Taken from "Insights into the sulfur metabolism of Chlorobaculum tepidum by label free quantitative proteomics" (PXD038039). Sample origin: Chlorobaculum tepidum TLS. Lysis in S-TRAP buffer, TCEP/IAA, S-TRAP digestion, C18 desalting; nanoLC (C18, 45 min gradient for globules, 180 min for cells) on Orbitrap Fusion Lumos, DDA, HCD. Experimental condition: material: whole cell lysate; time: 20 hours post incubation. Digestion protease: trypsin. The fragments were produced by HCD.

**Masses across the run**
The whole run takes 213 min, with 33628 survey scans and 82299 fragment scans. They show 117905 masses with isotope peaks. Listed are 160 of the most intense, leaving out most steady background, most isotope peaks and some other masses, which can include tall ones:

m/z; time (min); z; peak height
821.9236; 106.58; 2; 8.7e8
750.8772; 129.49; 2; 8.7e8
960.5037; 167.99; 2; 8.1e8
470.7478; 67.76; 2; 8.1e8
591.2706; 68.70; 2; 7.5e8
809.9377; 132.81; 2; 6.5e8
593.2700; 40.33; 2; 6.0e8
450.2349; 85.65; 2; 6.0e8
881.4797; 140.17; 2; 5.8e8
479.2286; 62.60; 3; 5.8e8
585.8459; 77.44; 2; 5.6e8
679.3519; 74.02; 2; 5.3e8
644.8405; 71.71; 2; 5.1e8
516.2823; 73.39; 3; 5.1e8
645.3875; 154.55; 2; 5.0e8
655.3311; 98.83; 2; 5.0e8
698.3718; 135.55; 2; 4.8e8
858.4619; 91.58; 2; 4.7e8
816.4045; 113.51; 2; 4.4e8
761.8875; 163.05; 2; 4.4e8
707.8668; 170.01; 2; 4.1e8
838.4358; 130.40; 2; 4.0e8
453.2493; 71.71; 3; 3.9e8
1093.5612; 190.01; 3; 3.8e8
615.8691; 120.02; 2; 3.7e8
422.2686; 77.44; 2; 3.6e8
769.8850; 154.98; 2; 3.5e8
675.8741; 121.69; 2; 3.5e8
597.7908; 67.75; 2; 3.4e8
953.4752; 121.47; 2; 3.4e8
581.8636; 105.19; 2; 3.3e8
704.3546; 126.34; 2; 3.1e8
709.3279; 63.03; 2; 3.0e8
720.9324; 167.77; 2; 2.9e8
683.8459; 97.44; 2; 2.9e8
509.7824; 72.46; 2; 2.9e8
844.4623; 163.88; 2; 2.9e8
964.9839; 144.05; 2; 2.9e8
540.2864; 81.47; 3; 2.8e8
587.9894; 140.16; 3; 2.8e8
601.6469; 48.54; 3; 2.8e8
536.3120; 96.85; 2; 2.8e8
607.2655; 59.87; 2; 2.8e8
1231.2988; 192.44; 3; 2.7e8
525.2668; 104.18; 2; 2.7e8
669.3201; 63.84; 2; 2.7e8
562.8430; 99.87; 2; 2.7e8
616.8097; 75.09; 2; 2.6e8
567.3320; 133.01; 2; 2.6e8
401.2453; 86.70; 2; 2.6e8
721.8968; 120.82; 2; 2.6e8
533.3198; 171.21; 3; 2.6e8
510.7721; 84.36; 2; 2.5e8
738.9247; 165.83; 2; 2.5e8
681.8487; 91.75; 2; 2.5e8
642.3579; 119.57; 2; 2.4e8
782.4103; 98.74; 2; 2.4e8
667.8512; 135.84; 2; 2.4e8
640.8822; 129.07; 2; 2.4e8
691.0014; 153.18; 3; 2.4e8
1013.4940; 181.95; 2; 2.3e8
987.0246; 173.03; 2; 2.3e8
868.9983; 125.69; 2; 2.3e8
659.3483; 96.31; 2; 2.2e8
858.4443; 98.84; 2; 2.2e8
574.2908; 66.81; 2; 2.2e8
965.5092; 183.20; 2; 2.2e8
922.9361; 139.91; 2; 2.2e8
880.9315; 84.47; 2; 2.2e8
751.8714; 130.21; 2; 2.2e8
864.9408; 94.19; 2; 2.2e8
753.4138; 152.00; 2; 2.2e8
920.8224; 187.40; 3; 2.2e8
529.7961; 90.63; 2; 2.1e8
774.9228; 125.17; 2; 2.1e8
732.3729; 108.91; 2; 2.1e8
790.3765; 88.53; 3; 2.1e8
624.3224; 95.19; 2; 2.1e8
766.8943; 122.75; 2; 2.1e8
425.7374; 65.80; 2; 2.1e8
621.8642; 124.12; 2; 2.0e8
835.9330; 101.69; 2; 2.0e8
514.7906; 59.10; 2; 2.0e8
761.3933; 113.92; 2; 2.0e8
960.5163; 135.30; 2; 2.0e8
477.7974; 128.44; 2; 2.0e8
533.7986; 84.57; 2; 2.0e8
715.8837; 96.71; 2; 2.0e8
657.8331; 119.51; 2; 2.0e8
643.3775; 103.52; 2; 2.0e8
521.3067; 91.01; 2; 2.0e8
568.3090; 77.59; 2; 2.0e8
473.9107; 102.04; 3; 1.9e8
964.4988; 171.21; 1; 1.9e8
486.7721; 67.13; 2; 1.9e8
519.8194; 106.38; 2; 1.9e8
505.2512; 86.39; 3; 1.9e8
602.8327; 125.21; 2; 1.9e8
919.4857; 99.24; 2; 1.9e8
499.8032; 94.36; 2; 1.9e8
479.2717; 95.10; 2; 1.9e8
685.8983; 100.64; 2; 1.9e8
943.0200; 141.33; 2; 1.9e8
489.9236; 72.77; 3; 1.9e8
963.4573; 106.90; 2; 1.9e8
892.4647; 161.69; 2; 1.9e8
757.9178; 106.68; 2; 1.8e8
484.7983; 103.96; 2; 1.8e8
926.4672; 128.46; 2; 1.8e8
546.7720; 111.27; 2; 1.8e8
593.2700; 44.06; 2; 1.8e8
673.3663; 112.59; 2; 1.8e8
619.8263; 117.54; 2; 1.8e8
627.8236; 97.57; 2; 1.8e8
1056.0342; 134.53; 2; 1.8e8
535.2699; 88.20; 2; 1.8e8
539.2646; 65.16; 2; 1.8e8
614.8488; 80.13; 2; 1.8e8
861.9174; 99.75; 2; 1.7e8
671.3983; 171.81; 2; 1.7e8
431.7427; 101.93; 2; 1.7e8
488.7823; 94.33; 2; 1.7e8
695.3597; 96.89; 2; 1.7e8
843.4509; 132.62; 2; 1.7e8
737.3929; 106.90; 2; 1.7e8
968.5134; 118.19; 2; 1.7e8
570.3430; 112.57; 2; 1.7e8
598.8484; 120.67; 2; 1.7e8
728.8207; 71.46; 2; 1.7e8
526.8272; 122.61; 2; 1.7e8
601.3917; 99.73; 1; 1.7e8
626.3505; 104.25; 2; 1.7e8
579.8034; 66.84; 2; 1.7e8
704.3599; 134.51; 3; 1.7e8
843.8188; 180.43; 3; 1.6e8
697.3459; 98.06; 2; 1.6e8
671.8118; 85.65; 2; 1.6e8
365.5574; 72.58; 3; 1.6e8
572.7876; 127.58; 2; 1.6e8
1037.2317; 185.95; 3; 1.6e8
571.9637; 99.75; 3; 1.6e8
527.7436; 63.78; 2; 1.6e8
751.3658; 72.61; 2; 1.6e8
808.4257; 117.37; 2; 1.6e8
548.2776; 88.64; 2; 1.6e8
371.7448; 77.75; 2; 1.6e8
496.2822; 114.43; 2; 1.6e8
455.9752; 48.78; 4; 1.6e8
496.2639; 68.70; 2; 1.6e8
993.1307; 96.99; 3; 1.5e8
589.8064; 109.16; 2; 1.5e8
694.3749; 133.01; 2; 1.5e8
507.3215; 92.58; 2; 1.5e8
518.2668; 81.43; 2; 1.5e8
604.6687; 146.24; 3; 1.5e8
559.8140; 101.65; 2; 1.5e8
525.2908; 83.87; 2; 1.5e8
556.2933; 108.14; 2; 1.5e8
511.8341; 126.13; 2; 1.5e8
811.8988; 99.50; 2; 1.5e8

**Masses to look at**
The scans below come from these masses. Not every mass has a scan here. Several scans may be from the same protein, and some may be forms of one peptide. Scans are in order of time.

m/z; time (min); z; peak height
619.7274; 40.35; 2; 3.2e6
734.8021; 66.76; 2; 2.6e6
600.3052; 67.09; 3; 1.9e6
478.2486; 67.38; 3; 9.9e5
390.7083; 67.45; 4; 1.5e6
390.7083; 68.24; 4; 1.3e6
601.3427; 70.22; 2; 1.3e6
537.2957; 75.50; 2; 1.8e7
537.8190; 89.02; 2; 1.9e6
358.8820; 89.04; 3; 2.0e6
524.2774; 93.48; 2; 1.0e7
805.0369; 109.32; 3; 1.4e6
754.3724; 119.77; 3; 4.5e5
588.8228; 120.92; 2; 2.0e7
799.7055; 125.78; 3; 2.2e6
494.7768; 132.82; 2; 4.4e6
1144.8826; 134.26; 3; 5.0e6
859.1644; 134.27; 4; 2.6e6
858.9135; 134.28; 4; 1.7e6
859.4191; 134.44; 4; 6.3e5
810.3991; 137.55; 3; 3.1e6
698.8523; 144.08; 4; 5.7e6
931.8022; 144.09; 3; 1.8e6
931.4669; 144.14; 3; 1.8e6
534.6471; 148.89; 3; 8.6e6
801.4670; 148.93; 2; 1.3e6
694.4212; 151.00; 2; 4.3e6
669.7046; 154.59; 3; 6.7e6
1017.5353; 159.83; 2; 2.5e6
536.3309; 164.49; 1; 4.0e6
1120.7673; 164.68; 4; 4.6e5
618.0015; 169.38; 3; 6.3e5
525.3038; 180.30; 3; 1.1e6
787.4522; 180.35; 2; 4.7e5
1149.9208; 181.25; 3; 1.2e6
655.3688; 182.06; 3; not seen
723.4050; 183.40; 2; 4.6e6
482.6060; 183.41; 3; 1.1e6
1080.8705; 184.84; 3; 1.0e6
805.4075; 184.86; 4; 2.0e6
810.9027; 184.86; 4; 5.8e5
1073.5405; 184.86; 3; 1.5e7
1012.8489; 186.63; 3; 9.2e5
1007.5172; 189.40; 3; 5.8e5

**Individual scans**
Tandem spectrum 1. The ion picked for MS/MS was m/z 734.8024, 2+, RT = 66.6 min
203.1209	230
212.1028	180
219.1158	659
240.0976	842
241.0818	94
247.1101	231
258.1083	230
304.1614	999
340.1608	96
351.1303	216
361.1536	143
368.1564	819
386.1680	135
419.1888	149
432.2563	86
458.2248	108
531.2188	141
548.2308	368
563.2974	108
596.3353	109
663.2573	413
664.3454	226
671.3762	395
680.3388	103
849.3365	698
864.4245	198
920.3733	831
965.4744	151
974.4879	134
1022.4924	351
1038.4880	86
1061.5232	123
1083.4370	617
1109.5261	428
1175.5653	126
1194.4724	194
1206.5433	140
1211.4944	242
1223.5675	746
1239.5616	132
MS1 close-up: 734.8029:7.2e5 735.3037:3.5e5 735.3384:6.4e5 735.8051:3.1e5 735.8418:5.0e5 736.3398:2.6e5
Matches:
1. EQQYAWDEDER (prob. 99%)
Fragment assignments: 240.0976 is b2-H2O, 241.0818 is b2-NH3, 258.1083 is b2, 304.1614 is y2, 368.1564 is b3-H2O, 386.1680 is b3, 419.1888 is y3, 531.2188 is b4-H2O, 548.2308 is y4, 663.2573 is y5, 849.3365 is y6, 920.3733 is y7, 1083.4370 is y8, 1194.4724 is y9-NH3, 1211.4944 is y9
Probable co-eluting peptide: M(ox)VNSGTEATMSAVR (2+, m/z 735.34): 247.1101 is b2, 361.1536 is b3, 432.2563 is y4, 563.2974 is y5, 664.3454 is y6, 864.4245 is y8, 965.4744 is y9, 1022.4924 is y10, 1109.5261 is y11, 1223.5675 is y12

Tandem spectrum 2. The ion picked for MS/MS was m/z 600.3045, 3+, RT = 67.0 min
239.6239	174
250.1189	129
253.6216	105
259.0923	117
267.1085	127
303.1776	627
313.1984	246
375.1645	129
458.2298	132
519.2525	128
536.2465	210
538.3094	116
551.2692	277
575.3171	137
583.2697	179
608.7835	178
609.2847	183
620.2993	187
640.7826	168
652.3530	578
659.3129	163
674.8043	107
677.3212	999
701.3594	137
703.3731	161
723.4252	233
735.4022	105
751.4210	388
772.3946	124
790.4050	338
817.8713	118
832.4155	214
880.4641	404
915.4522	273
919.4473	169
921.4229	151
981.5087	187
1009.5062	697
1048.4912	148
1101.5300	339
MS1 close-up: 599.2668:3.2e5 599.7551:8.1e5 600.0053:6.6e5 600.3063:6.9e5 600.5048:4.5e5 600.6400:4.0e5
Matches:
1. RGVPQGGVEEIGTTDQR (prob. 99%)
Fragment assignments: 259.0923 is int(EE), 303.1776 is y2, 313.1984 is b3, 519.2525 is y4, 538.3094 is b5, 620.2993 is y5, 652.3530 is b7, 659.3129 is y6-H2O, 677.3212 is y6, 723.4252 is a8, 751.4210 is b8, 772.3946 is y7-H2O, 790.4050 is y7, 880.4641 is b9, 919.4473 is y8, 981.5087 is a10, 1009.5062 is b10, 1048.4912 is y9

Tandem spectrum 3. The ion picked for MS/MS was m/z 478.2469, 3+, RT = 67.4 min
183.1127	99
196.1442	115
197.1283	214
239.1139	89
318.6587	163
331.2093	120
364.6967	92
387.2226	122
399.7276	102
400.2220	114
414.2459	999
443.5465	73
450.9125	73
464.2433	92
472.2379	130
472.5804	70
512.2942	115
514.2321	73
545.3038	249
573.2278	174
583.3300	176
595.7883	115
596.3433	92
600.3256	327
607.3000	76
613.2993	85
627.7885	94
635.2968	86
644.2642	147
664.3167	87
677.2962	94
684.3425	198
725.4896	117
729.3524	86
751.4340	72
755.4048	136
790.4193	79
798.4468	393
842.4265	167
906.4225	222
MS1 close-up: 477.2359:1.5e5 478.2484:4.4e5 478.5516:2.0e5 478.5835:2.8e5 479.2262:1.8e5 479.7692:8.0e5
Matches:
1. RPAM(ox)YIGDIHSR at M+1 (prob. 65%)
Fragment assignments: 472.2379 is b4, 512.2942 is y4, 607.3000 is a5, 635.2968 is b5, 684.3425 is y6

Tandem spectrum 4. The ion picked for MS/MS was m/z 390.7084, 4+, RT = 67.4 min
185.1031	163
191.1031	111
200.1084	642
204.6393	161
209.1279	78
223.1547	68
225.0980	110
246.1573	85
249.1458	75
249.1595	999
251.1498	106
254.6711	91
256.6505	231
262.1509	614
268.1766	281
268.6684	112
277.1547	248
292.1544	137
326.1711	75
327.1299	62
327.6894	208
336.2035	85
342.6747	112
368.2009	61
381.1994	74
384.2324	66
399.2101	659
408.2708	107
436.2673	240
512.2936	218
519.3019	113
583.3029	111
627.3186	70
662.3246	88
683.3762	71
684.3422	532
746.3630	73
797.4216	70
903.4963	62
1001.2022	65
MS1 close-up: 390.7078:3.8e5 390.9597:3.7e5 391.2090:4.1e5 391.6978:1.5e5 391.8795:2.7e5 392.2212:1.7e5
Matches:
1. KRPAM(ox)YIGDIHSR (prob. 99%)
Fragment assignments: 191.1031 is y3-H2O++, 200.1084 is y3++, 223.1547 is int(IH-CO), 225.0980 is int(HS), 249.1595 is int(YI-CO), 251.1498 is int(IH), 256.6505 is y4++, 262.1509 is y2, 268.1766 is b2-NH3, 277.1547 is int(YI), 292.1544 is b5-NH3++, 342.6747 is y6++, 381.1994 is y3-H2O, 399.2101 is y3, 436.2673 is b4-NH3, 512.2936 is y4, 583.3029 is b5-NH3, 627.3186 is y5, 684.3422 is y6, 746.3630 is b6-NH3, 797.4216 is y7

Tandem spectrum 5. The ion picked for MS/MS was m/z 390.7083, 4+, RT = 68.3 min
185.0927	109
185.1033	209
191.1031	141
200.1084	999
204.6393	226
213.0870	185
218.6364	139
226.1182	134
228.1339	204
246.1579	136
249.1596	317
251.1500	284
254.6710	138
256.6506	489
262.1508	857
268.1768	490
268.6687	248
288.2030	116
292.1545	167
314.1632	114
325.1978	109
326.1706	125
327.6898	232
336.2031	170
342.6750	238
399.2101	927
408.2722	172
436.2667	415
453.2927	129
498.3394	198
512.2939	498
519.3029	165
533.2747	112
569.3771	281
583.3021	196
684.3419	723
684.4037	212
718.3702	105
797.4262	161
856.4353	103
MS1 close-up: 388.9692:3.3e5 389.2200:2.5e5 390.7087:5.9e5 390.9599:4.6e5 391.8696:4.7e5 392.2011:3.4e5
Same precursor as scan 4. Shared peaks include that scan's y2, y3, y3++, y4, y4++, y6, y6++ and y7.
Matches:
1. KRPAM(ox)YIGDIHSR (prob. 99%)
Fragment assignments: 191.1031 is y3-H2O++, 200.1084 is y3++, 218.6364 is b4-NH3++, 251.1500 is int(IH), 256.6506 is y4++, 262.1508 is y2, 268.1768 is b2-NH3, 292.1545 is b5-NH3++, 314.1632 is y5++, 325.1978 is int(RPA), 342.6750 is y6++, 399.2101 is y3, 436.2667 is b4-NH3, 453.2927 is b4, 512.2939 is y4, 583.3021 is b5-NH3, 684.3419 is y6, 797.4262 is y7

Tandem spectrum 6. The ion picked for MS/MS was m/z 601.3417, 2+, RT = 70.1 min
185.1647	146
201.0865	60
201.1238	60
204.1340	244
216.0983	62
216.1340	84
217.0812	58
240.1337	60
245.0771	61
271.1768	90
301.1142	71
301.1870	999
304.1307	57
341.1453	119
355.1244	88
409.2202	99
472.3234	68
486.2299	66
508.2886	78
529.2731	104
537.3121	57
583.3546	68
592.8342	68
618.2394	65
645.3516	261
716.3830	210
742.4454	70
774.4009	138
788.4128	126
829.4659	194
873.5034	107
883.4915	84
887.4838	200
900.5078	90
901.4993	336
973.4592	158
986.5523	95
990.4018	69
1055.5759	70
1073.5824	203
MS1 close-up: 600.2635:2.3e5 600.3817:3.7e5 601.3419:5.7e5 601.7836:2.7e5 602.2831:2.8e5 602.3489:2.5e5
Matches:
1. KSVLESSGLPGK (prob. 99%)
Fragment assignments: 204.1340 is y2, 216.1340 is b2, 217.0812 is int(ES), 301.1870 is y3, 592.8342 is parent-NH3++, 645.3516 is y7, 774.4009 is y8, 788.4128 is b8, 873.5034 is a9, 883.4915 is b9-H2O, 887.4838 is y9, 901.4993 is b9, 986.5523 is y10, 1055.5759 is b11, 1073.5824 is y11

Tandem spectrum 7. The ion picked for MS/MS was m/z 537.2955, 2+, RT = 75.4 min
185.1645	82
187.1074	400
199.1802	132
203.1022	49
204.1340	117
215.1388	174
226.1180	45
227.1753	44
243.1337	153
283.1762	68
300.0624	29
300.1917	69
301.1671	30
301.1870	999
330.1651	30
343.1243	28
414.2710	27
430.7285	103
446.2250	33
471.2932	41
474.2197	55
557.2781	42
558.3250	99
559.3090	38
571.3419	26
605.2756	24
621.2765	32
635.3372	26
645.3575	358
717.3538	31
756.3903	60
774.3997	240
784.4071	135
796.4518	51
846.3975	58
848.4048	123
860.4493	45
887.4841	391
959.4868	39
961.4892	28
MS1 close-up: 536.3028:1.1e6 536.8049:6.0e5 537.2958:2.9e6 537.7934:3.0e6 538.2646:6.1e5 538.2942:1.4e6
Against scan 6, this peptide measures about 128.09 Da lighter. Shared peaks include that scan's y2, y3, y7, y8 and y9.
Matches:
1. SVLESSGLPGK (prob. 99%)
Fragment assignments: 187.1074 is b2, 204.1340 is y2, 215.1388 is int(LE-CO), 243.1337 is int(LE), 283.1762 is y3-H2O, 300.1917 is b3, 301.1870 is y3, 330.1651 is int(LES), 414.2710 is y4, 471.2932 is y5, 558.3250 is y6, 645.3575 is y7, 756.3903 is y8-H2O, 774.3997 is y8, 887.4841 is y9

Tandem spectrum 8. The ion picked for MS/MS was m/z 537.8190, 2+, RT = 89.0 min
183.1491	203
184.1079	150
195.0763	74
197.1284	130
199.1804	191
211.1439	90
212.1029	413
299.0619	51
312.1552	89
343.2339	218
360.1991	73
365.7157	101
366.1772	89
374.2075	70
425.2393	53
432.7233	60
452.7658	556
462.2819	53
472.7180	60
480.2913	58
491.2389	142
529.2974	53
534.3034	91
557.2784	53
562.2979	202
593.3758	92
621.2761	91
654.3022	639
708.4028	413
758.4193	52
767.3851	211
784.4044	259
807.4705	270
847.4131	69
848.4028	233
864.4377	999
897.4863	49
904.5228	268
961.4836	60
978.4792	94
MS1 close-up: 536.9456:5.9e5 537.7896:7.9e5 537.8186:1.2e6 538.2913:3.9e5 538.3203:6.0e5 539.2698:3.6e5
Matches:
1. GIPVDIHPVK (prob. 99%)
Fragment assignments: 312.1552 is int(PVD), 343.2339 is y3, 366.1772 is int(DIH), 425.2393 is int(IPVD), 452.7658 is y8++, 462.2819 is y4-H2O, 480.2913 is y4, 562.2979 is int(PVDIH), 593.3758 is y5, 708.4028 is y6, 807.4705 is y7, 904.5228 is y8

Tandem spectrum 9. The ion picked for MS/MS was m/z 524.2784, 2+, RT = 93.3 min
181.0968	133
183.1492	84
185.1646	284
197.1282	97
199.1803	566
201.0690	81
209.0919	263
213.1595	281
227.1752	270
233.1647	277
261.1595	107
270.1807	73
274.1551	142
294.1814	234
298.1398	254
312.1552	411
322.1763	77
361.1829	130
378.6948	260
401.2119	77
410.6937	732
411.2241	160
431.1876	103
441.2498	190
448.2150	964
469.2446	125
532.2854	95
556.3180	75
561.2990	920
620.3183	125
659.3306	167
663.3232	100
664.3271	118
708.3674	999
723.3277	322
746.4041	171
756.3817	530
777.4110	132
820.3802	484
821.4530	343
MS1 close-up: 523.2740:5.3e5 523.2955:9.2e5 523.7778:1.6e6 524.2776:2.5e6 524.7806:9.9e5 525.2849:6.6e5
Matches:
1. EPIFLSGER (prob. 99%)
Fragment assignments: 209.0919 is b2-H2O, 322.1763 is b3-H2O, 361.1829 is y3, 431.1876 is y4-NH3, 448.2150 is y4, 469.2446 is b4-H2O, 561.2990 is y5, 708.3674 is y6, 821.4530 is y7

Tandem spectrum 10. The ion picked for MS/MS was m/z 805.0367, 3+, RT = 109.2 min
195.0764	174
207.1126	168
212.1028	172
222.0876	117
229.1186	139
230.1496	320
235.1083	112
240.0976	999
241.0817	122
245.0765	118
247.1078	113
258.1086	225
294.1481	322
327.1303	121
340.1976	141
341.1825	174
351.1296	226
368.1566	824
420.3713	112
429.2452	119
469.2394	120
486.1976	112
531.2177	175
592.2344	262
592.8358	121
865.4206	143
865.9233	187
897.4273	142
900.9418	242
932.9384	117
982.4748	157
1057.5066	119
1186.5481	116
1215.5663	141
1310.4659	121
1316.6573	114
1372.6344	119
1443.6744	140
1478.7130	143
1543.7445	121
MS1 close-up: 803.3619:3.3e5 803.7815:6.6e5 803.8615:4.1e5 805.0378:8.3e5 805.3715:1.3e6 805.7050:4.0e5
Matches:
1. EQQYAWDEDERLSIVEQM(ox)K (prob. 60%)
Fragment assignments: 230.1496 is y2-CH4SO, 240.0976 is b2-H2O, 241.0817 is b2-NH3, 258.1086 is b2, 294.1481 is y2, 368.1566 is b3-H2O, 531.2177 is b4-H2O, 865.4206 is y14-CH4SO++, 865.9233 is y14-CH4SO++ isotope, 897.4273 is y14++, 900.9418 is y15-CH4SO++, 932.9384 is y15++

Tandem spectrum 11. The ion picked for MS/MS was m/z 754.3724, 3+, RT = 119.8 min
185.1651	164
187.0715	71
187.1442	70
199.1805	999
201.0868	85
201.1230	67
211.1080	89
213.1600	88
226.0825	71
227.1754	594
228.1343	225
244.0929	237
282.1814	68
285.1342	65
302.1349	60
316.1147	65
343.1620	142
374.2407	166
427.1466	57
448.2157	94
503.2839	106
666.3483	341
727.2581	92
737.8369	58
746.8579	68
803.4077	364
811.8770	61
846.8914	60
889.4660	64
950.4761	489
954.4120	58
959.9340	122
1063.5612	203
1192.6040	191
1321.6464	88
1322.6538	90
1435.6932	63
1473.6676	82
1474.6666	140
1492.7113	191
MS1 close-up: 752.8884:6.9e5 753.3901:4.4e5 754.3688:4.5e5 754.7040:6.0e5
Matches:
1. IIVQDAEGNEEIFHYEGGLK (prob. 99%)
Fragment assignments: 185.1651 is int(IV-CO), 187.0715 is int(DA), 199.1805 is a2, 201.0868 is int(AE), 213.1600 is int(IV), 227.1754 is b2, 228.1343 is int(VQ), 244.0929 is int(QD), 285.1342 is int(FH), 316.1147 is int(DAE), 343.1620 is int(VQD), 374.2407 is y4, 503.2839 is y5, 666.3483 is y6, 746.8579 is y13++, 803.4077 is y7, 846.8914 is y15++, 950.4761 is y8, 959.9340 is y17-NH3++, 1063.5612 is y9, 1192.6040 is y10, 1321.6464 is y11, 1322.6538 is y11 isotope, 1435.6932 is y12, 1492.7113 is y13

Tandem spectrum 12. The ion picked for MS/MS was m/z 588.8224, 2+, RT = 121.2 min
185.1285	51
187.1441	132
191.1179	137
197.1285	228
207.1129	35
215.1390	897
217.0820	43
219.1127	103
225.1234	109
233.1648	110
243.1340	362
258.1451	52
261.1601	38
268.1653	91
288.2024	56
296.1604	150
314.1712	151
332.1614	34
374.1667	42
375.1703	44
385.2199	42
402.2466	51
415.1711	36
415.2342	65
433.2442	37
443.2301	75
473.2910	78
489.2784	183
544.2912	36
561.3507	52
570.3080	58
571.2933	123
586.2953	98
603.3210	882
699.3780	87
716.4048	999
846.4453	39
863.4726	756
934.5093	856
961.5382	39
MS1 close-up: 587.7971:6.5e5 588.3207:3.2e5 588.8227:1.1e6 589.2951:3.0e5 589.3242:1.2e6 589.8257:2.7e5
Matches:
1. ELAFLNSNLR (prob. 99%)
Fragment assignments: 185.1285 is int(LA), 191.1179 is int(AF-CO), 215.1390 is a2, 219.1127 is int(AF), 225.1234 is b2-H2O, 233.1648 is int(FL-CO), 243.1340 is b2, 261.1601 is int(FL), 288.2024 is y2, 296.1604 is b3-H2O, 314.1712 is b3, 385.2199 is y3-NH3, 402.2466 is y3, 443.2301 is b4-H2O, 489.2784 is y4, 586.2953 is y5-NH3, 603.3210 is y5, 699.3780 is y6-NH3, 716.4048 is y6, 846.4453 is y7-NH3, 863.4726 is y7, 934.5093 is y8

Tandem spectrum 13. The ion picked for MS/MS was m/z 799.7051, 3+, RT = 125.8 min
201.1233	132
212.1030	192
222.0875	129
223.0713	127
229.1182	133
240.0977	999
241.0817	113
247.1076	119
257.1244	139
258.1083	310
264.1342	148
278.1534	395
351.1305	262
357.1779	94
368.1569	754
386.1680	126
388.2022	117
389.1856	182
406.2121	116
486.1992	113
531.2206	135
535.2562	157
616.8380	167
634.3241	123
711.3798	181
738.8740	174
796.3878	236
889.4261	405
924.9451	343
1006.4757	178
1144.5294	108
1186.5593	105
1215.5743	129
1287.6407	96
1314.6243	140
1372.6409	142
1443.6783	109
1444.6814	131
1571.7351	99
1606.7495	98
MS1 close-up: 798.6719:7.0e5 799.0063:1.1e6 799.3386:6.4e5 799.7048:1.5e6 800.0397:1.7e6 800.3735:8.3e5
Matches:
1. EQQYAWDEDERLSIVEQMK (prob. 99%)
Fragment assignments: 201.1233 is int(LS), 229.1182 is int(VE), 240.0977 is b2-H2O, 241.0817 is b2-NH3, 257.1244 is int(QQ), 258.1083 is b2, 278.1534 is y2, 357.1779 is int(VEQ), 368.1569 is b3-H2O, 386.1680 is b3, 388.2022 is y3-H2O, 389.1856 is y3-NH3, 406.2121 is y3, 531.2206 is b4-H2O, 535.2562 is y4, 616.8380 is y10++, 634.3241 is y5, 738.8740 is y12++, 796.3878 is y13++, 889.4261 is y14++, 924.9451 is y15++, 1006.4757 is y16++

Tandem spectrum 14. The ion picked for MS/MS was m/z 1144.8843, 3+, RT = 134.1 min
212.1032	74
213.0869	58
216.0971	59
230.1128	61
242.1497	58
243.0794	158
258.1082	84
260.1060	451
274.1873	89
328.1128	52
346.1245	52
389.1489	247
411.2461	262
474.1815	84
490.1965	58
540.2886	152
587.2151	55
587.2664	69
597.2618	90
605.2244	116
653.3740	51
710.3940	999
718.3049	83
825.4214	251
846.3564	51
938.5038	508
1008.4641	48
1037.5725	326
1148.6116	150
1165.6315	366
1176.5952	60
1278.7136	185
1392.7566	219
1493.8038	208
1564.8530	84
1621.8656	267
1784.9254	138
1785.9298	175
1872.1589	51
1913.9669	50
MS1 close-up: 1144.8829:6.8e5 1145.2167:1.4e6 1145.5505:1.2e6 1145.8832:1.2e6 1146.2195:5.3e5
Matches:
1. MQETDIQTAQNASTEYGATNIQVLDGIEHVR (prob. 99%)
Fragment assignments: 212.1032 is int(QT-H2O), 216.0971 is int(TN), 230.1128 is int(QT), 242.1497 is int(IQ), 243.0794 is b2-NH3, 258.1082 is int(QE), 260.1060 is b2, 274.1873 is y2, 328.1128 is int(ETD-H2O), 346.1245 is int(ETD), 389.1489 is b3, 411.2461 is y3, 474.1815 is int(QETD), 490.1965 is b4, 540.2886 is y4, 587.2151 is b5-H2O, 605.2244 is b5, 653.3740 is y5, 710.3940 is y6, 718.3049 is b6, 825.4214 is y7, 938.5038 is y8, 1037.5725 is y9, 1148.6116 is y10-NH3, 1165.6315 is y10, 1278.7136 is y11, 1392.7566 is y12, 1493.8038 is y13, 1564.8530 is y14, 1621.8656 is y15, 1784.9254 is y16, 1785.9298 is y16 isotope, 1913.9669 is y17

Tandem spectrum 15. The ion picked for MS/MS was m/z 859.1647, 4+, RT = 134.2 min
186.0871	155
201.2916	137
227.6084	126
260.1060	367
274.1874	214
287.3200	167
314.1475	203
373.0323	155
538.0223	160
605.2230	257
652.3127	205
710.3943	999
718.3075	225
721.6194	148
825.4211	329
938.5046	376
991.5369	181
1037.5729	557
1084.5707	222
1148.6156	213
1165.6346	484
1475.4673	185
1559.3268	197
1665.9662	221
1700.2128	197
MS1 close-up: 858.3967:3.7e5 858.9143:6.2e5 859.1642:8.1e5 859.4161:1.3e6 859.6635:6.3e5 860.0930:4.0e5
Matches:
1. MQETDIQTAQNASTEYGATNIQVLDGIEHVR at M+1 (prob. 85%)
Fragment assignments: 186.0871 is int(NA), 260.1060 is b2, 274.1874 is y2, 314.1475 is int(AQN), 605.2230 is b5, 710.3943 is y6, 718.3075 is b6, 825.4211 is y7, 938.5046 is y8, 1037.5729 is y9, 1148.6156 is y10-NH3, 1165.6346 is y10

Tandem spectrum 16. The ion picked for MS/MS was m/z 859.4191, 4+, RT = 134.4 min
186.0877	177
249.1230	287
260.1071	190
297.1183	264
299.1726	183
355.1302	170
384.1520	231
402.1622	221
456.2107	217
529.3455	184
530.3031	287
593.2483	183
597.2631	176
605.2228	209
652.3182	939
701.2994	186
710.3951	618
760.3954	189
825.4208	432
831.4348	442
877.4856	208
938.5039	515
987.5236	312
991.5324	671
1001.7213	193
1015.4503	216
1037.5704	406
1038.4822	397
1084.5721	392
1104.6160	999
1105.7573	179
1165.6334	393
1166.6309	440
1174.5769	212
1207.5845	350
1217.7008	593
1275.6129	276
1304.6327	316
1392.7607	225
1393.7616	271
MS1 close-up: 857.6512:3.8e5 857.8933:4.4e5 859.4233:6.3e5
Matches:
1. MQETDIQTAQNASTEYGATNIQVLDGIEHVR at M+2 (prob. 85%)
Fragment assignments: 260.1071 is b2, 605.2228 is b5, 710.3951 is y6, 825.4208 is y7, 938.5039 is y8, 1037.5704 is y9, 1165.6334 is y10, 1166.6309 is y10 isotope, 1392.7607 is y12, 1393.7616 is y12 isotope

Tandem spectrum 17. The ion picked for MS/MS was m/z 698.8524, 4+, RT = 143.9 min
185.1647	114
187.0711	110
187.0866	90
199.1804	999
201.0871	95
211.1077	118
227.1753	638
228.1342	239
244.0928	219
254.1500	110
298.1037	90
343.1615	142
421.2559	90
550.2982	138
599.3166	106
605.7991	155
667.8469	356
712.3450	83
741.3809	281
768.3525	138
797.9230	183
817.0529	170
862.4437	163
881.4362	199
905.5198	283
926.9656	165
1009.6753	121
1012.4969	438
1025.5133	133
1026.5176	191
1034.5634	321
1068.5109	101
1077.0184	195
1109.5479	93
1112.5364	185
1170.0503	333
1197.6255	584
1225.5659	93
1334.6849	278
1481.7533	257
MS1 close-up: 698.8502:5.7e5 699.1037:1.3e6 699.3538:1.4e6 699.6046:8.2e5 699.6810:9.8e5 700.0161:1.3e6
Relative to scan 11, this peptide measures about 531.29 Da heavier. The peaks in common include that scan's b2. Shifted by that mass: scan 11's y4 to 905.5198 (y8 here), y5 to 1034.5634 (y9 here), y6 to 1197.6255 (y10 here), y7 to 1334.6849 (y11 here), y8 to 1481.7533 (y12 here).
Matches:
1. IIVQDAEGNEEIFHYEGGLKEFVR (prob. 99%)
Fragment assignments: 187.0711 is int(DA), 199.1804 is a2, 201.0871 is int(AE), 227.1753 is b2, 228.1342 is int(VQ), 244.0928 is int(QD), 343.1615 is int(VQD), 421.2559 is y3, 550.2982 is y4, 599.3166 is y10++, 667.8469 is y11++, 741.3809 is y12++, 797.9230 is y13++, 862.4437 is y14++, 905.5198 is y8, 926.9656 is y15++, 1012.4969 is y17++, 1034.5634 is y9, 1068.5109 is y18-NH3++, 1077.0184 is y18++, 1112.5364 is y19++, 1170.0503 is y20++, 1197.6255 is y10, 1225.5659 is y21-NH3++, 1334.6849 is y11, 1481.7533 is y12

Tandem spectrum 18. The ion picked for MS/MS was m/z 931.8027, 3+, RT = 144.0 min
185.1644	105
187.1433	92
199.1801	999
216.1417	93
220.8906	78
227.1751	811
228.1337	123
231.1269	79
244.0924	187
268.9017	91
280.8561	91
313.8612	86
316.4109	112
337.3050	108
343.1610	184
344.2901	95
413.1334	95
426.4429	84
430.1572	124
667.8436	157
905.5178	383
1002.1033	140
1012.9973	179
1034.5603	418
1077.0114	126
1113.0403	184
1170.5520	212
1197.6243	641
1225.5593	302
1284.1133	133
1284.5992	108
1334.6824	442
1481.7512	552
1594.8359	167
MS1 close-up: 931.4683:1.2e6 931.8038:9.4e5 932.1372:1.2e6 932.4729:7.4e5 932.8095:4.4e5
Compared with scan 17, this peptide measures about 1.01 Da heavier. Shared peaks include that scan's b2, y8, y9, y10, y11, y11++ and y12. Shifted by that mass, divided by the ion's charge: that scan's y17++ to 1012.9973.
Matches:
1. IIVQDAEGN(deam)EEIFHYEGGLKEFVR (prob. 55%)
2. IIVQDAEGNEEIFHYEGGLKEFVR at M+1 (prob. 35%)
A deamidated peptide is hard to tell from a heavier isotope of the unmodified one.
Fragment assignments, assuming the first: 199.1801 is a2, 227.1751 is b2, 228.1337 is int(VQ), 244.0924 is int(QD), 343.1610 is int(VQD), 667.8436 is y11++, 905.5178 is y8, 1012.9973 is y17++, 1034.5603 is y9, 1197.6243 is y10, 1225.5593 is y21-H2O++, 1284.1133 is y22++, 1334.6824 is y11, 1481.7512 is y12, 1594.8359 is y13

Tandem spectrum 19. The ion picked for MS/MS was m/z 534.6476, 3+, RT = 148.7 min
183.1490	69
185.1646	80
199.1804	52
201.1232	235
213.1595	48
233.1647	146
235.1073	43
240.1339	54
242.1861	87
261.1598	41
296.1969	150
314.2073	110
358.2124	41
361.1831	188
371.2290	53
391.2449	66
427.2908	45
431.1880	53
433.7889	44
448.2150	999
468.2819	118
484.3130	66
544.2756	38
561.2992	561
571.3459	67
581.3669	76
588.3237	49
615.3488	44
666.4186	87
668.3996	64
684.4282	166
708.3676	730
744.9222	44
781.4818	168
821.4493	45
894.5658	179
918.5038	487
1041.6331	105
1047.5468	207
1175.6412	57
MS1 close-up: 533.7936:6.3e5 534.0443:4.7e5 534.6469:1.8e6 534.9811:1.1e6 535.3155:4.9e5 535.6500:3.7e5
Relative to scan 9, the neutral mass is about 554.38 Da heavier. Shared peaks include that scan's y3, y4, y5, y6 and y7.
Matches:
1. LSLLKEPIFLSGER (prob. 99%)
Fragment assignments: 201.1232 is b2, 233.1647 is int(IF-CO), 242.1861 is int(LK), 261.1598 is int(IF), 296.1969 is b3-H2O, 314.2073 is b3, 358.2124 is int(PIF), 361.1831 is y3, 371.2290 is int(LKE), 391.2449 is b7++, 427.2908 is b4, 431.1880 is y4-NH3, 448.2150 is y4, 468.2819 is int(LKEP), 484.3130 is int(LLKE), 544.2756 is y5-NH3, 561.2992 is y5, 588.3237 is y10++, 615.3488 is int(PIFLSG), 666.4186 is b6-H2O, 684.4282 is b6, 708.3676 is y6, 744.9222 is y13++, 781.4818 is b7, 821.4493 is y7, 894.5658 is b8, 918.5038 is y8, 1041.6331 is b9, 1047.5468 is y9, 1175.6412 is y10

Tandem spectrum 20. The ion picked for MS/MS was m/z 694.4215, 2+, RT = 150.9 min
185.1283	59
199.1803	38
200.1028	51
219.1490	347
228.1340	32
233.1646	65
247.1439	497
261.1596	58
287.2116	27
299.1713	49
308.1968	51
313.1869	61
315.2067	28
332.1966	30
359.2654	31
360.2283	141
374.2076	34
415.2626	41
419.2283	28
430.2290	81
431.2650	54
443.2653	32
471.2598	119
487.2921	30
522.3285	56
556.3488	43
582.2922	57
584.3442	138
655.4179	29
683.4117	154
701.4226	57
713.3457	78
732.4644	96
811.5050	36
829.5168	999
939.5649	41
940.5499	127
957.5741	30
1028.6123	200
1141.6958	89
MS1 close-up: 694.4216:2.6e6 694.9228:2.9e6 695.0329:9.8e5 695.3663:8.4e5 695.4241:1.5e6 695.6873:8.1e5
Matches:
1. VFIAQPPLYLVK (prob. 99%)
Fragment assignments: 185.1283 is int(IA), 200.1028 is int(AQ), 219.1490 is a2, 233.1646 is int(FI-CO), 247.1439 is b2, 261.1596 is int(FI), 308.1968 is int(PPL), 313.1869 is int(IAQ), 332.1966 is int(FIA), 359.2654 is y3, 360.2283 is b3, 374.2076 is int(PLY), 415.2626 is y7++, 431.2650 is b4, 471.2598 is int(PPLY), 487.2921 is int(PLYL), 522.3285 is y4, 584.3442 is int(PPLYL), 683.4117 is int(PPLYLV), 732.4644 is y6, 829.5168 is y7, 940.5499 is y8-NH3, 957.5741 is y8, 1028.6123 is y9, 1141.6958 is y10

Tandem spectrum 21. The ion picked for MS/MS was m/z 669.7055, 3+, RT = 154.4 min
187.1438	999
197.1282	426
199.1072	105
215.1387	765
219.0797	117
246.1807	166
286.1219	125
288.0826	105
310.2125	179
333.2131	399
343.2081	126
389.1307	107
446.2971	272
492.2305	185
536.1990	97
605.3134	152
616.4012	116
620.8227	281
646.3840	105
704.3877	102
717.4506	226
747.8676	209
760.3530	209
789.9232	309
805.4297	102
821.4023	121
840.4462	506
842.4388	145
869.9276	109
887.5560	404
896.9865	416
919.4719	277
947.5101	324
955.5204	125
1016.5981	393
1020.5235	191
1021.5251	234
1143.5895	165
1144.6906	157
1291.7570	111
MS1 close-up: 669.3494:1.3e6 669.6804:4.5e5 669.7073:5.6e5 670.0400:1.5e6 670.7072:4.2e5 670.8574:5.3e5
Matches:
1. ITLTGDDFKEGLTAVISVK (prob. 99%)
Fragment assignments: 187.1438 is a2, 197.1282 is b2-H2O, 215.1387 is b2, 246.1807 is y2, 288.0826 is int(GDD), 310.2125 is b3-H2O, 333.2131 is y3, 389.1307 is int(TGDD), 446.2971 is y4, 616.4012 is y6, 646.3840 is y12++, 717.4506 is y7, 789.9232 is y15++, 840.4462 is y16++, 887.5560 is y9, 896.9865 is y17++, 947.5101 is y18++, 1016.5981 is y10, 1144.6906 is y11, 1291.7570 is y12
Probable co-eluting peptide: AM(ox)LEDIAILTGGTVISEEK (3+, m/z 669.35): 219.0797 is b2, 492.2305 is y4, 605.3134 is y5, 760.3530 is b7, 805.4297 is y7, 919.4719 is y9, 1020.5235 is y10

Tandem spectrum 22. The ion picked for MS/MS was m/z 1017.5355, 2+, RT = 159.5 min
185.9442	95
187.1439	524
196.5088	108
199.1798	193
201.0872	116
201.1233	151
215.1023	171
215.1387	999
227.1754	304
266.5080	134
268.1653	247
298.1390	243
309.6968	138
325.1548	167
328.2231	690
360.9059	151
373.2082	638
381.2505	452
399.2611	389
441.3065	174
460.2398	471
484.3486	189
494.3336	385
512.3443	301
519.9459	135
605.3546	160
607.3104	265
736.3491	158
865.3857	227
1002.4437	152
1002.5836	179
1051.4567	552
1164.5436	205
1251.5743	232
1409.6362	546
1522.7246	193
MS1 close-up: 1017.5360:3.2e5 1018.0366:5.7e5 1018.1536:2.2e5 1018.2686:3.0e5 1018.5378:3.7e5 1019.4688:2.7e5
Matches:
1. TIILALGTSIGEEEFSPEK (prob. 99%)
Fragment assignments: 187.1439 is a2, 199.1798 is int(II-CO), 201.1233 is int(SI), 215.1387 is b2, 227.1754 is int(II), 328.2231 is b3, 373.2082 is y3, 441.3065 is b4, 460.2398 is y4, 484.3486 is a5, 494.3336 is b5-H2O, 512.3443 is b5, 607.3104 is y5, 736.3491 is y6, 865.3857 is y7, 1051.4567 is y9, 1164.5436 is y10, 1251.5743 is y11, 1409.6362 is y13, 1522.7246 is y14

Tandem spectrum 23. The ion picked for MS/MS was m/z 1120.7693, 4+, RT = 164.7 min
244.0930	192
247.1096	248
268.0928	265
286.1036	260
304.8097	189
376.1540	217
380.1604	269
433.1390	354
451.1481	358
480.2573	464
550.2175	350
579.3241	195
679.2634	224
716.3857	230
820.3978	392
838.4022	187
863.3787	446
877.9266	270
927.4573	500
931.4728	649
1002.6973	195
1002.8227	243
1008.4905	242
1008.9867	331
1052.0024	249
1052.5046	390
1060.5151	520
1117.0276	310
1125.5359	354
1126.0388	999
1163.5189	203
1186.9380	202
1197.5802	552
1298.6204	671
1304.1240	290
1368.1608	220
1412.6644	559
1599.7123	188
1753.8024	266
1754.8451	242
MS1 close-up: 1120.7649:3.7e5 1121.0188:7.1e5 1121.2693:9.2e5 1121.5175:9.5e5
Matches:
1. DSTM(ox)VEIALQYNDSYQENIFSYVNNINTHEGGTHVTGFR (prob. 90%)
Fragment assignments: 244.0930 is int(EN), 247.1096 is int(M(ox)V), 286.1036 is b3-H2O, 376.1540 is int(M(ox)VE), 433.1390 is b4-H2O, 451.1481 is b4, 480.2573 is y4, 550.2175 is b5, 579.3241 is y5, 679.2634 is b6, 716.3857 is y6, 820.3978 is y15++, 863.3787 is b8, 931.4728 is y9, 1008.4905 is y18++, 1008.9867 is y18++ isotope, 1052.0024 is y19++, 1052.5046 is y19++ isotope, 1060.5151 is y10, 1117.0276 is y20-NH3++, 1125.5359 is y20++, 1197.5802 is y11, 1298.6204 is y12, 1412.6644 is y13

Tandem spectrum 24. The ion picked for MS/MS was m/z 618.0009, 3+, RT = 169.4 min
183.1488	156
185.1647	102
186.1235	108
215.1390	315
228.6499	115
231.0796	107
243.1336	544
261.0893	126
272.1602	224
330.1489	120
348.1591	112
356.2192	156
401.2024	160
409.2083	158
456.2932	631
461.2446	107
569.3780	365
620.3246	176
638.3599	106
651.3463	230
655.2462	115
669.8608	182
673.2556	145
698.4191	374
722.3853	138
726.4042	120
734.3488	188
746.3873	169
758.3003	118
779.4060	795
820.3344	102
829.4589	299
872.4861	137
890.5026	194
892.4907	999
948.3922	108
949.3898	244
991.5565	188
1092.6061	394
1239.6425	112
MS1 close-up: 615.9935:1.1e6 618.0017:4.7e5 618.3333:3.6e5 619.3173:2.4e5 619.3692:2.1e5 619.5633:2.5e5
Matches:
1. SALELVM(ox)TVIGAGGKFDK (prob. 99%)
Fragment assignments: 186.1235 is int(GK), 215.1390 is int(LE-CO), 243.1336 is int(LE), 272.1602 is b3, 330.1489 is int(VM(ox)T-H2O), 348.1591 is int(VM(ox)T), 356.2192 is int(LEL), 401.2024 is b4, 409.2083 is y3, 461.2446 is int(LVM(ox)T), 620.3246 is y12++, 651.3463 is y6, 669.8608 is y13++, 722.3853 is y7, 726.4042 is y14++, 779.4060 is y8, 892.4907 is y9, 991.5565 is y10, 1092.6061 is y11, 1239.6425 is y12

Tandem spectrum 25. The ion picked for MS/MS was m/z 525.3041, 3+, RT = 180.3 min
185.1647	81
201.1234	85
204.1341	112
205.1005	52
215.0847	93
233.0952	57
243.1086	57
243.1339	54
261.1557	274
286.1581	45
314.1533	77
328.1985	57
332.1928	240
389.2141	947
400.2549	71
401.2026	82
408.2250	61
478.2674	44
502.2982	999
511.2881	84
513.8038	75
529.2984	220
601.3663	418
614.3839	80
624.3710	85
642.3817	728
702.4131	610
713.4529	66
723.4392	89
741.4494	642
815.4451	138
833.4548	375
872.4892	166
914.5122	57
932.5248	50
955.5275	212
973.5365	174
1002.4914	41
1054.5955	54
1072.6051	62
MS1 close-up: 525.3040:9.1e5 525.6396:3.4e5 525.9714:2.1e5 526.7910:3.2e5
Matches:
1. KSALELVMTVIGAGGK (prob. 99%)
Fragment assignments: 201.1234 is int(TV), 204.1341 is y2, 205.1005 is int(MT-CO), 215.0847 is int(MT-H2O), 233.0952 is int(MT), 243.1086 is int(GAGG), 243.1339 is int(LE), 261.1557 is y3, 332.1928 is y4, 389.2141 is y5, 400.2549 is b4, 401.2026 is int(SALE), 408.2250 is y9-H2O++, 478.2674 is b9-H2O++, 502.2982 is y6, 511.2881 is b5-H2O, 529.2984 is b5, 601.3663 is y7, 614.3839 is a6, 624.3710 is b6-H2O, 642.3817 is b6, 702.4131 is y8, 713.4529 is a7, 723.4392 is b7-H2O, 741.4494 is b7, 815.4451 is y9-H2O, 833.4548 is y9, 872.4892 is b8, 914.5122 is y10-H2O, 932.5248 is y10, 955.5275 is b9-H2O, 973.5365 is b9, 1054.5955 is b10-H2O, 1072.6051 is b10

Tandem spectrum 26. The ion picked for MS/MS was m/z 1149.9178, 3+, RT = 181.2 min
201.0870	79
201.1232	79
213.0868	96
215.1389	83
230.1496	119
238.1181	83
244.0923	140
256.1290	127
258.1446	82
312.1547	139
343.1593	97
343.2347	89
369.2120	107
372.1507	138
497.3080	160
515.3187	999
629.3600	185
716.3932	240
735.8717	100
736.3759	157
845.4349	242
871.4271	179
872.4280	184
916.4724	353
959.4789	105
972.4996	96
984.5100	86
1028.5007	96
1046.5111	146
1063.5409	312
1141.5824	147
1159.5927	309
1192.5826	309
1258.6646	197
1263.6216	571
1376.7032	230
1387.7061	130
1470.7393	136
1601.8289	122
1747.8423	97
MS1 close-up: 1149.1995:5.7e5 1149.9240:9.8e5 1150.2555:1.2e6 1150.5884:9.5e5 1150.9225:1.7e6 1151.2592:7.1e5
Matches:
1. TKLGNSETQSIVETIVNEQLAEFAESNPGTLK (prob. 99%)
Fragment assignments: 201.0870 is int(AE), 201.1232 is y4-NH3++, 215.1389 is int(TI), 230.1496 is b2, 238.1181 is int(PGT-H2O), 244.0923 is int(NE), 256.1290 is int(PGT), 343.1593 is int(VNE), 343.2347 is b3, 369.2120 is int(PGTL), 372.1507 is int(NEQ), 497.3080 is y5-H2O, 515.3187 is y5, 629.3600 is y6, 716.3932 is y7, 735.8717 is b14-H2O++, 736.3759 is b14-H2O++ isotope, 845.4349 is y8, 916.4724 is y9, 959.4789 is b9, 972.4996 is b18++, 1028.5007 is b10-H2O, 1046.5111 is b10, 1063.5409 is y10, 1141.5824 is b11-H2O, 1159.5927 is b11, 1192.5826 is y11, 1258.6646 is b12, 1263.6216 is y12, 1376.7032 is y13, 1387.7061 is b13, 1470.7393 is b14-H2O, 1601.8289 is b15, 1747.8423 is y16

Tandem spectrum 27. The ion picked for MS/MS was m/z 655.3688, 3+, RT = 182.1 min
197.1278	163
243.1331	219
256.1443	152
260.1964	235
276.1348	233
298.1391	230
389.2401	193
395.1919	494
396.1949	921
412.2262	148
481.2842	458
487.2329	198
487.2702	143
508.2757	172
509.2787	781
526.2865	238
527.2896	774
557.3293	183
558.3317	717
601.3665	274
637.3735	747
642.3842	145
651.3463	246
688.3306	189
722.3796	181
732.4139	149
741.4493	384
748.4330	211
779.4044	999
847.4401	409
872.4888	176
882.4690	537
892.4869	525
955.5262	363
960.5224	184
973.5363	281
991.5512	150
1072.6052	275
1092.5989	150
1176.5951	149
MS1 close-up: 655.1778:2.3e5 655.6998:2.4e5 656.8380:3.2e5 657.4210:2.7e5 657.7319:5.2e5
Against scan 25, this peptide measures about 390.19 Da heavier. The peaks in common include scan 25's b6, b7, b8, b9 and b10. Moved by the same mass: scan 25's y3 to 651.3463 (y6 here), y4 to 722.3796 (y7 here), y5 to 779.4044 (y8 here), y6 to 892.4869 (y9 here), y7 to 991.5512 (y10 here).
Matches:
1. KSALELVMTVIGAGGKFDK (prob. 90%)
Fragment assignments: 256.1443 is b5-H2O++, 487.2702 is b9++, 642.3842 is b6, 651.3463 is y6, 722.3796 is y7, 741.4493 is b7, 779.4044 is y8, 872.4888 is b8, 892.4869 is y9, 955.5262 is b9-H2O, 973.5363 is b9, 991.5512 is y10, 1072.6052 is b10, 1092.5989 is y11
Probable co-eluting peptide: INM(ox)LEAVSELDETLLEK (3+, m/z 655.00): 389.2401 is y3, 688.3306 is b6, 732.4139 is y6, 847.4401 is y7, 960.5224 is y8, 1176.5951 is y10

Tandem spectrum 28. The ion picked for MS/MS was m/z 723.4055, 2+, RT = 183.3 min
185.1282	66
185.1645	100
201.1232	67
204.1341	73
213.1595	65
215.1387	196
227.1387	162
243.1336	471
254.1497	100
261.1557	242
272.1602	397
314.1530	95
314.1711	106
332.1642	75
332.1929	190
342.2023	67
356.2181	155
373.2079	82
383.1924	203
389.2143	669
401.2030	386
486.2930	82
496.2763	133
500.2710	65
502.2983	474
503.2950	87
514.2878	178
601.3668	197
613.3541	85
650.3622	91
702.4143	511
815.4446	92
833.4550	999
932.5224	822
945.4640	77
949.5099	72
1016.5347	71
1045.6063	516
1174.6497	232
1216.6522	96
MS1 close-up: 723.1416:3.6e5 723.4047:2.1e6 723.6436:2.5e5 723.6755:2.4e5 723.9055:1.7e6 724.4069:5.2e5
Relative to scan 25, the neutral mass is about 128.09 Da lighter. The peaks in common include that scan's y3, y4, y5, y6, y7, y8, y9 and y10. Shifted by that mass: that scan's b4 to 272.1602 (b3 here), b5 to 401.2030 (b4 here), b6 to 514.2878 (b5 here), b7 to 613.3541 (b6 here).
Matches:
1. SALELVMTVIGAGGK (prob. 99%)
Fragment assignments: 185.1282 is int(AL), 185.1645 is int(LV-CO), 201.1232 is int(TV), 204.1341 is y2, 213.1595 is int(LV), 215.1387 is int(LE-CO), 243.1336 is int(LE), 254.1497 is b3-H2O, 261.1557 is y3, 272.1602 is b3, 314.1530 is int(VMT-H2O), 314.1711 is int(ALE), 332.1642 is int(VMT), 332.1929 is y4, 342.2023 is int(ELV), 356.2181 is int(LEL), 373.2079 is a4, 383.1924 is b4-H2O, 389.2143 is y5, 401.2030 is b4, 486.2930 is a5, 496.2763 is b5-H2O, 502.2983 is y6, 514.2878 is b5, 601.3668 is y7, 613.3541 is b6, 702.4143 is y8, 815.4446 is y9-H2O, 833.4550 is y9, 932.5224 is y10, 1045.6063 is y11, 1174.6497 is y12

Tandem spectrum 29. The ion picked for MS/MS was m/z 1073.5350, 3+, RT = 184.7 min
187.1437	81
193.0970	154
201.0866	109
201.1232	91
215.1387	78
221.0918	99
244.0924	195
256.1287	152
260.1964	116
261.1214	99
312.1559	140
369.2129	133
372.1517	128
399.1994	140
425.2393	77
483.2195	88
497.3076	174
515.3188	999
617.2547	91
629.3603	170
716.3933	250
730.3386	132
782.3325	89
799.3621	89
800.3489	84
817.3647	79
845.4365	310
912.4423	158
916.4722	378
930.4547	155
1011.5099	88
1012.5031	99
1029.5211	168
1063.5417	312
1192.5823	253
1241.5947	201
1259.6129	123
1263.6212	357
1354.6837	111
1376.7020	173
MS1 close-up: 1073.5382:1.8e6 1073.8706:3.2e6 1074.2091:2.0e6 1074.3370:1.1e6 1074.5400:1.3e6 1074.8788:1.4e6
Relative to scan 26, this peptide measures about 229.15 Da lighter. Shared peaks include scan 26's y6, y7, y8, y9, y10, y11, y12 and y13. Shifted by that mass: that scan's b9 to 730.3386 (b7 here), b10 to 817.3647 (b8 here), b11 to 930.4547 (b9 here), b12 to 1029.5211 (b10 here).
Matches:
1. LGNSETQSIVETIVNEQLAEFAESNPGTLK (prob. 99%)
Fragment assignments: 187.1437 is int(TI-CO), 201.0866 is int(AE), 201.1232 is y4-NH3++, 215.1387 is int(TI), 244.0924 is int(NE), 256.1287 is int(PGT), 260.1964 is y2, 369.2129 is int(PGTL), 372.1517 is int(NEQ), 483.2195 is b5-H2O, 497.3076 is y5-H2O, 515.3188 is y5, 629.3603 is y6, 716.3933 is y7, 730.3386 is b7, 799.3621 is b8-H2O, 800.3489 is b8-NH3, 817.3647 is b8, 845.4365 is y8, 912.4423 is b9-H2O, 916.4722 is y9, 930.4547 is b9, 1011.5099 is b10-H2O, 1012.5031 is b10-NH3, 1029.5211 is b10, 1063.5417 is y10, 1192.5823 is y11, 1241.5947 is b12-H2O, 1259.6129 is b12, 1263.6212 is y12, 1354.6837 is b13-H2O, 1376.7020 is y13

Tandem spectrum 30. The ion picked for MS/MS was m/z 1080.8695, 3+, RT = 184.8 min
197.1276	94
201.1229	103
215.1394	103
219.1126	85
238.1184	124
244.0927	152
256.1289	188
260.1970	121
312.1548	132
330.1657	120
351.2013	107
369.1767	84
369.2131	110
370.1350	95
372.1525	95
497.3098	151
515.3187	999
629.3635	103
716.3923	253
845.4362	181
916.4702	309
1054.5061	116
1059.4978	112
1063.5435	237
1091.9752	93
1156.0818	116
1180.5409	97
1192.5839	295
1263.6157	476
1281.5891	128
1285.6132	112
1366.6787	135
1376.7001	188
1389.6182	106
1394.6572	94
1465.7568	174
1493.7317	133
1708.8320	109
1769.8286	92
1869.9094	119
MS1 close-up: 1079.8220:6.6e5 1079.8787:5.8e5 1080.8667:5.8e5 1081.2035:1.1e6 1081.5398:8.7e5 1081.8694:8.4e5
Against scan 29, this peptide measures about 22.00 Da heavier. The peaks in common include scan 29's y6, y7, y8, y9, y10, y11, y12 and y13. Moved by the same mass: that scan's b12 to 1281.5891.
Matches:
1. LGNSETQSIVETIVNEQLAEFAESNPGTLK + a sodium ion in place of a proton (+21.982 Da) (site open) (prob. 90%)
Fragment assignments: 197.1276 is int(TI-H2O), 201.1229 is y4-NH3++, 215.1394 is int(TI), 219.1126 is int(FA), 238.1184 is int(PGT-H2O), 244.0927 is int(NE), 256.1289 is int(PGT), 260.1970 is y2, 369.2131 is int(PGTL), 372.1525 is int(NEQ), 497.3098 is y5-H2O, 515.3187 is y5, 629.3635 is y6, 716.3923 is y7, 845.4362 is y8, 916.4702 is y9, 1063.5435 is y10, 1156.0818 is y21++, 1180.5409 is b11, 1192.5839 is y11, 1263.6157 is y12, 1281.5891 is b12, 1366.6787 is a13, 1376.7001 is y13, 1394.6572 is b13, 1465.7568 is a14, 1493.7317 is b14

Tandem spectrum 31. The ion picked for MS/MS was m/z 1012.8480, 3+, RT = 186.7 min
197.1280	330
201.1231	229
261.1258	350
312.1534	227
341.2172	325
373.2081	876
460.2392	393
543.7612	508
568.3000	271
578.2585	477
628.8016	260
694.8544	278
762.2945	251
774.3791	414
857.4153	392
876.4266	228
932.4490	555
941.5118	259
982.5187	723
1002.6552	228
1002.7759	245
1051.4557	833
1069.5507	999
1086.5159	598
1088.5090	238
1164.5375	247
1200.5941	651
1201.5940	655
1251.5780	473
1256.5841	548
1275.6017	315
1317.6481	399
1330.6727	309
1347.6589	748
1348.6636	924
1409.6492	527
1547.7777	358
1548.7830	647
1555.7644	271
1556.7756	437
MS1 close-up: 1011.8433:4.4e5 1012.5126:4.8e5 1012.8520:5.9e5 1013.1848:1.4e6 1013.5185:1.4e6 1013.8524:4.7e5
Against scan 22, the neutral mass is about 1002.47 Da heavier. Shared peaks include scan 22's y3, y4, y9, y10, y11 and y13.
Matches:
1. M(ox)LENEEIKTIILALGTSIGEEEFSPEK (prob. 90%)
Fragment assignments: 197.1280 is b2-CH4SO, 261.1258 is b2, 373.2081 is y3, 460.2392 is y4, 543.7612 is b9-H2O++, 762.2945 is b6, 1051.4557 is y9, 1086.5159 is b9-H2O, 1164.5375 is y10, 1251.5780 is y11, 1409.6492 is y13

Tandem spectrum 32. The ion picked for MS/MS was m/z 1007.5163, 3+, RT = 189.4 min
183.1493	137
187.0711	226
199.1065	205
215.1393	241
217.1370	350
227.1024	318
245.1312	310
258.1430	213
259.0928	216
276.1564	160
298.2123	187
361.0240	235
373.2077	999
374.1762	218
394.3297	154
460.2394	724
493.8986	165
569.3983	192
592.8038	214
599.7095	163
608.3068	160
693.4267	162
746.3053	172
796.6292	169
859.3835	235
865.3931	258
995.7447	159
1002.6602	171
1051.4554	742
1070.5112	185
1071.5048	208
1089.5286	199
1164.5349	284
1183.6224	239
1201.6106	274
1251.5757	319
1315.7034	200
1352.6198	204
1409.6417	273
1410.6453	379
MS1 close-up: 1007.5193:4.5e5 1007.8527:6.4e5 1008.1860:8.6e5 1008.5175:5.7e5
Relative to scan 31, this peptide measures about 16.00 Da lighter. Shared peaks include scan 31's y3, y4, y9, y10, y11 and y13. Shifted by that mass: that scan's b2 to 245.1312, b6 to 746.3053.
Matches:
1. MLENEEIKTIILALGTSIGEEEFSPEK (prob. 99%)
Fragment assignments: 187.0711 is int(GE), 199.1065 is int(PE-CO), 215.1393 is int(TI), 217.1370 is a2, 227.1024 is int(PE), 245.1312 is b2, 258.1430 is y2-H2O, 259.0928 is int(EE), 276.1564 is y2, 298.2123 is int(ILA), 373.2077 is y3, 374.1762 is b3, 460.2394 is y4, 746.3053 is b6, 859.3835 is b7, 865.3931 is y7, 1051.4554 is y9, 1070.5112 is b9-H2O, 1071.5048 is b9-NH3, 1164.5349 is y10, 1201.6106 is b10, 1251.5757 is y11, 1352.6198 is y12, 1409.6417 is y13, 1410.6453 is y13 isotope

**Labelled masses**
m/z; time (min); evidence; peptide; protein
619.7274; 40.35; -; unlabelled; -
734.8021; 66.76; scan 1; EQQYAWDEDER; gyrB
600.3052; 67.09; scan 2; RGVPQGGVEEIGTTDQR; gyrB
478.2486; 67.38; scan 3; RPAM(ox)YIGDIHSR at M+1 (uncertain); gyrB, if the peptide is right
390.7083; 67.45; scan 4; KRPAM(ox)YIGDIHSR; gyrB
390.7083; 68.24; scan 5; KRPAM(ox)YIGDIHSR; gyrB
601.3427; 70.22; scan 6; KSVLESSGLPGK; gyrB
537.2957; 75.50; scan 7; SVLESSGLPGK; gyrB
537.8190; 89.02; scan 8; GIPVDIHPVK; gyrB
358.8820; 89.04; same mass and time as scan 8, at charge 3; GIPVDIHPVK; gyrB
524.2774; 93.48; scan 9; EPIFLSGER; gyrB
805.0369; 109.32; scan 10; EQQYAWDEDERLSIVEQM(ox)K (uncertain); gyrB, if the peptide is right
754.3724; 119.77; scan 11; IIVQDAEGNEEIFHYEGGLK; gyrB
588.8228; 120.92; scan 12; ELAFLNSNLR; gyrB
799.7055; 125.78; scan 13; EQQYAWDEDERLSIVEQMK; gyrB
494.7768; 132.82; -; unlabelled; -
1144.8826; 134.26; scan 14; MQETDIQTAQNASTEYGATNIQVLDGIEHVR; gyrB
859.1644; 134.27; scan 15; MQETDIQTAQNASTEYGATNIQVLDGIEHVR at M+1; gyrB
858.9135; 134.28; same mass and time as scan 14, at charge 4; MQETDIQTAQNASTEYGATNIQVLDGIEHVR; gyrB
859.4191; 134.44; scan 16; MQETDIQTAQNASTEYGATNIQVLDGIEHVR at M+2; gyrB
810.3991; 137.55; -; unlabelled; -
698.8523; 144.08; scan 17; IIVQDAEGNEEIFHYEGGLKEFVR; gyrB
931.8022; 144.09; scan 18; IIVQDAEGN(deam)EEIFHYEGGLKEFVR (uncertain); gyrB
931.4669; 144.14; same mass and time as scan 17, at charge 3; IIVQDAEGNEEIFHYEGGLKEFVR; gyrB
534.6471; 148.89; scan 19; LSLLKEPIFLSGER; gyrB
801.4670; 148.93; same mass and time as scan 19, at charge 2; LSLLKEPIFLSGER; gyrB
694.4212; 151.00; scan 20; VFIAQPPLYLVK; gyrB
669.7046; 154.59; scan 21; ITLTGDDFKEGLTAVISVK; gyrB
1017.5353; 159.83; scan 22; TIILALGTSIGEEEFSPEK; gyrB
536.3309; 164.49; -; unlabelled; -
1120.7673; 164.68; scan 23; DSTM(ox)VEIALQYNDSYQENIFSYVNNINTHEGGTHVTGFR; gyrB
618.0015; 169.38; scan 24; SALELVM(ox)TVIGAGGKFDK; gyrB
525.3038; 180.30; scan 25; KSALELVMTVIGAGGK; gyrB
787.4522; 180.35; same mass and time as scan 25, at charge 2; KSALELVMTVIGAGGK; gyrB
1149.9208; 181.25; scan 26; TKLGNSETQSIVETIVNEQLAEFAESNPGTLK; gyrB
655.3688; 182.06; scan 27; KSALELVMTVIGAGGKFDK; gyrB
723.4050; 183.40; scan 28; SALELVMTVIGAGGK; gyrB
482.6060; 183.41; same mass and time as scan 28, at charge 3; SALELVMTVIGAGGK; gyrB
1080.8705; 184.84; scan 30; LGNSETQSIVETIVNEQLAEFAESNPGTLK with a sodium ion in place of a proton (+21.982 Da) (unlocalised); gyrB
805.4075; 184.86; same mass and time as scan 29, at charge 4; LGNSETQSIVETIVNEQLAEFAESNPGTLK; gyrB
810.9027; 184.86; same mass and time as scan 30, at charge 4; LGNSETQSIVETIVNEQLAEFAESNPGTLK with a sodium ion in place of a proton (+21.982 Da); the site is not settled; gyrB
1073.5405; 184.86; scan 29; LGNSETQSIVETIVNEQLAEFAESNPGTLK; gyrB
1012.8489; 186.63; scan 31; M(ox)LENEEIKTIILALGTSIGEEEFSPEK; gyrB
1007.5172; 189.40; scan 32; MLENEEIKTIILALGTSIGEEEFSPEK; gyrB

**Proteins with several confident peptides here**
- Scans 1, 2, 4, 5, 6, 7, 8, 9, 11, 12, 13, 14, 15, 16, 17, 18, 19, 20, 21, 22, 23, 24, 25, 26, 27, 28, 29, 30, 31 and 32: 24 peptides of DNA gyrase subunit B (gyrB, Q8KAA3). These scans cover residues 1-44, 87-96, 98-116, 157-173, 202-235, 242-294, 316-334, 346-377, 403-414, 469-495, 535-546 and 550-568 of its 647 residues. Scans 3 and 10 may belong here too.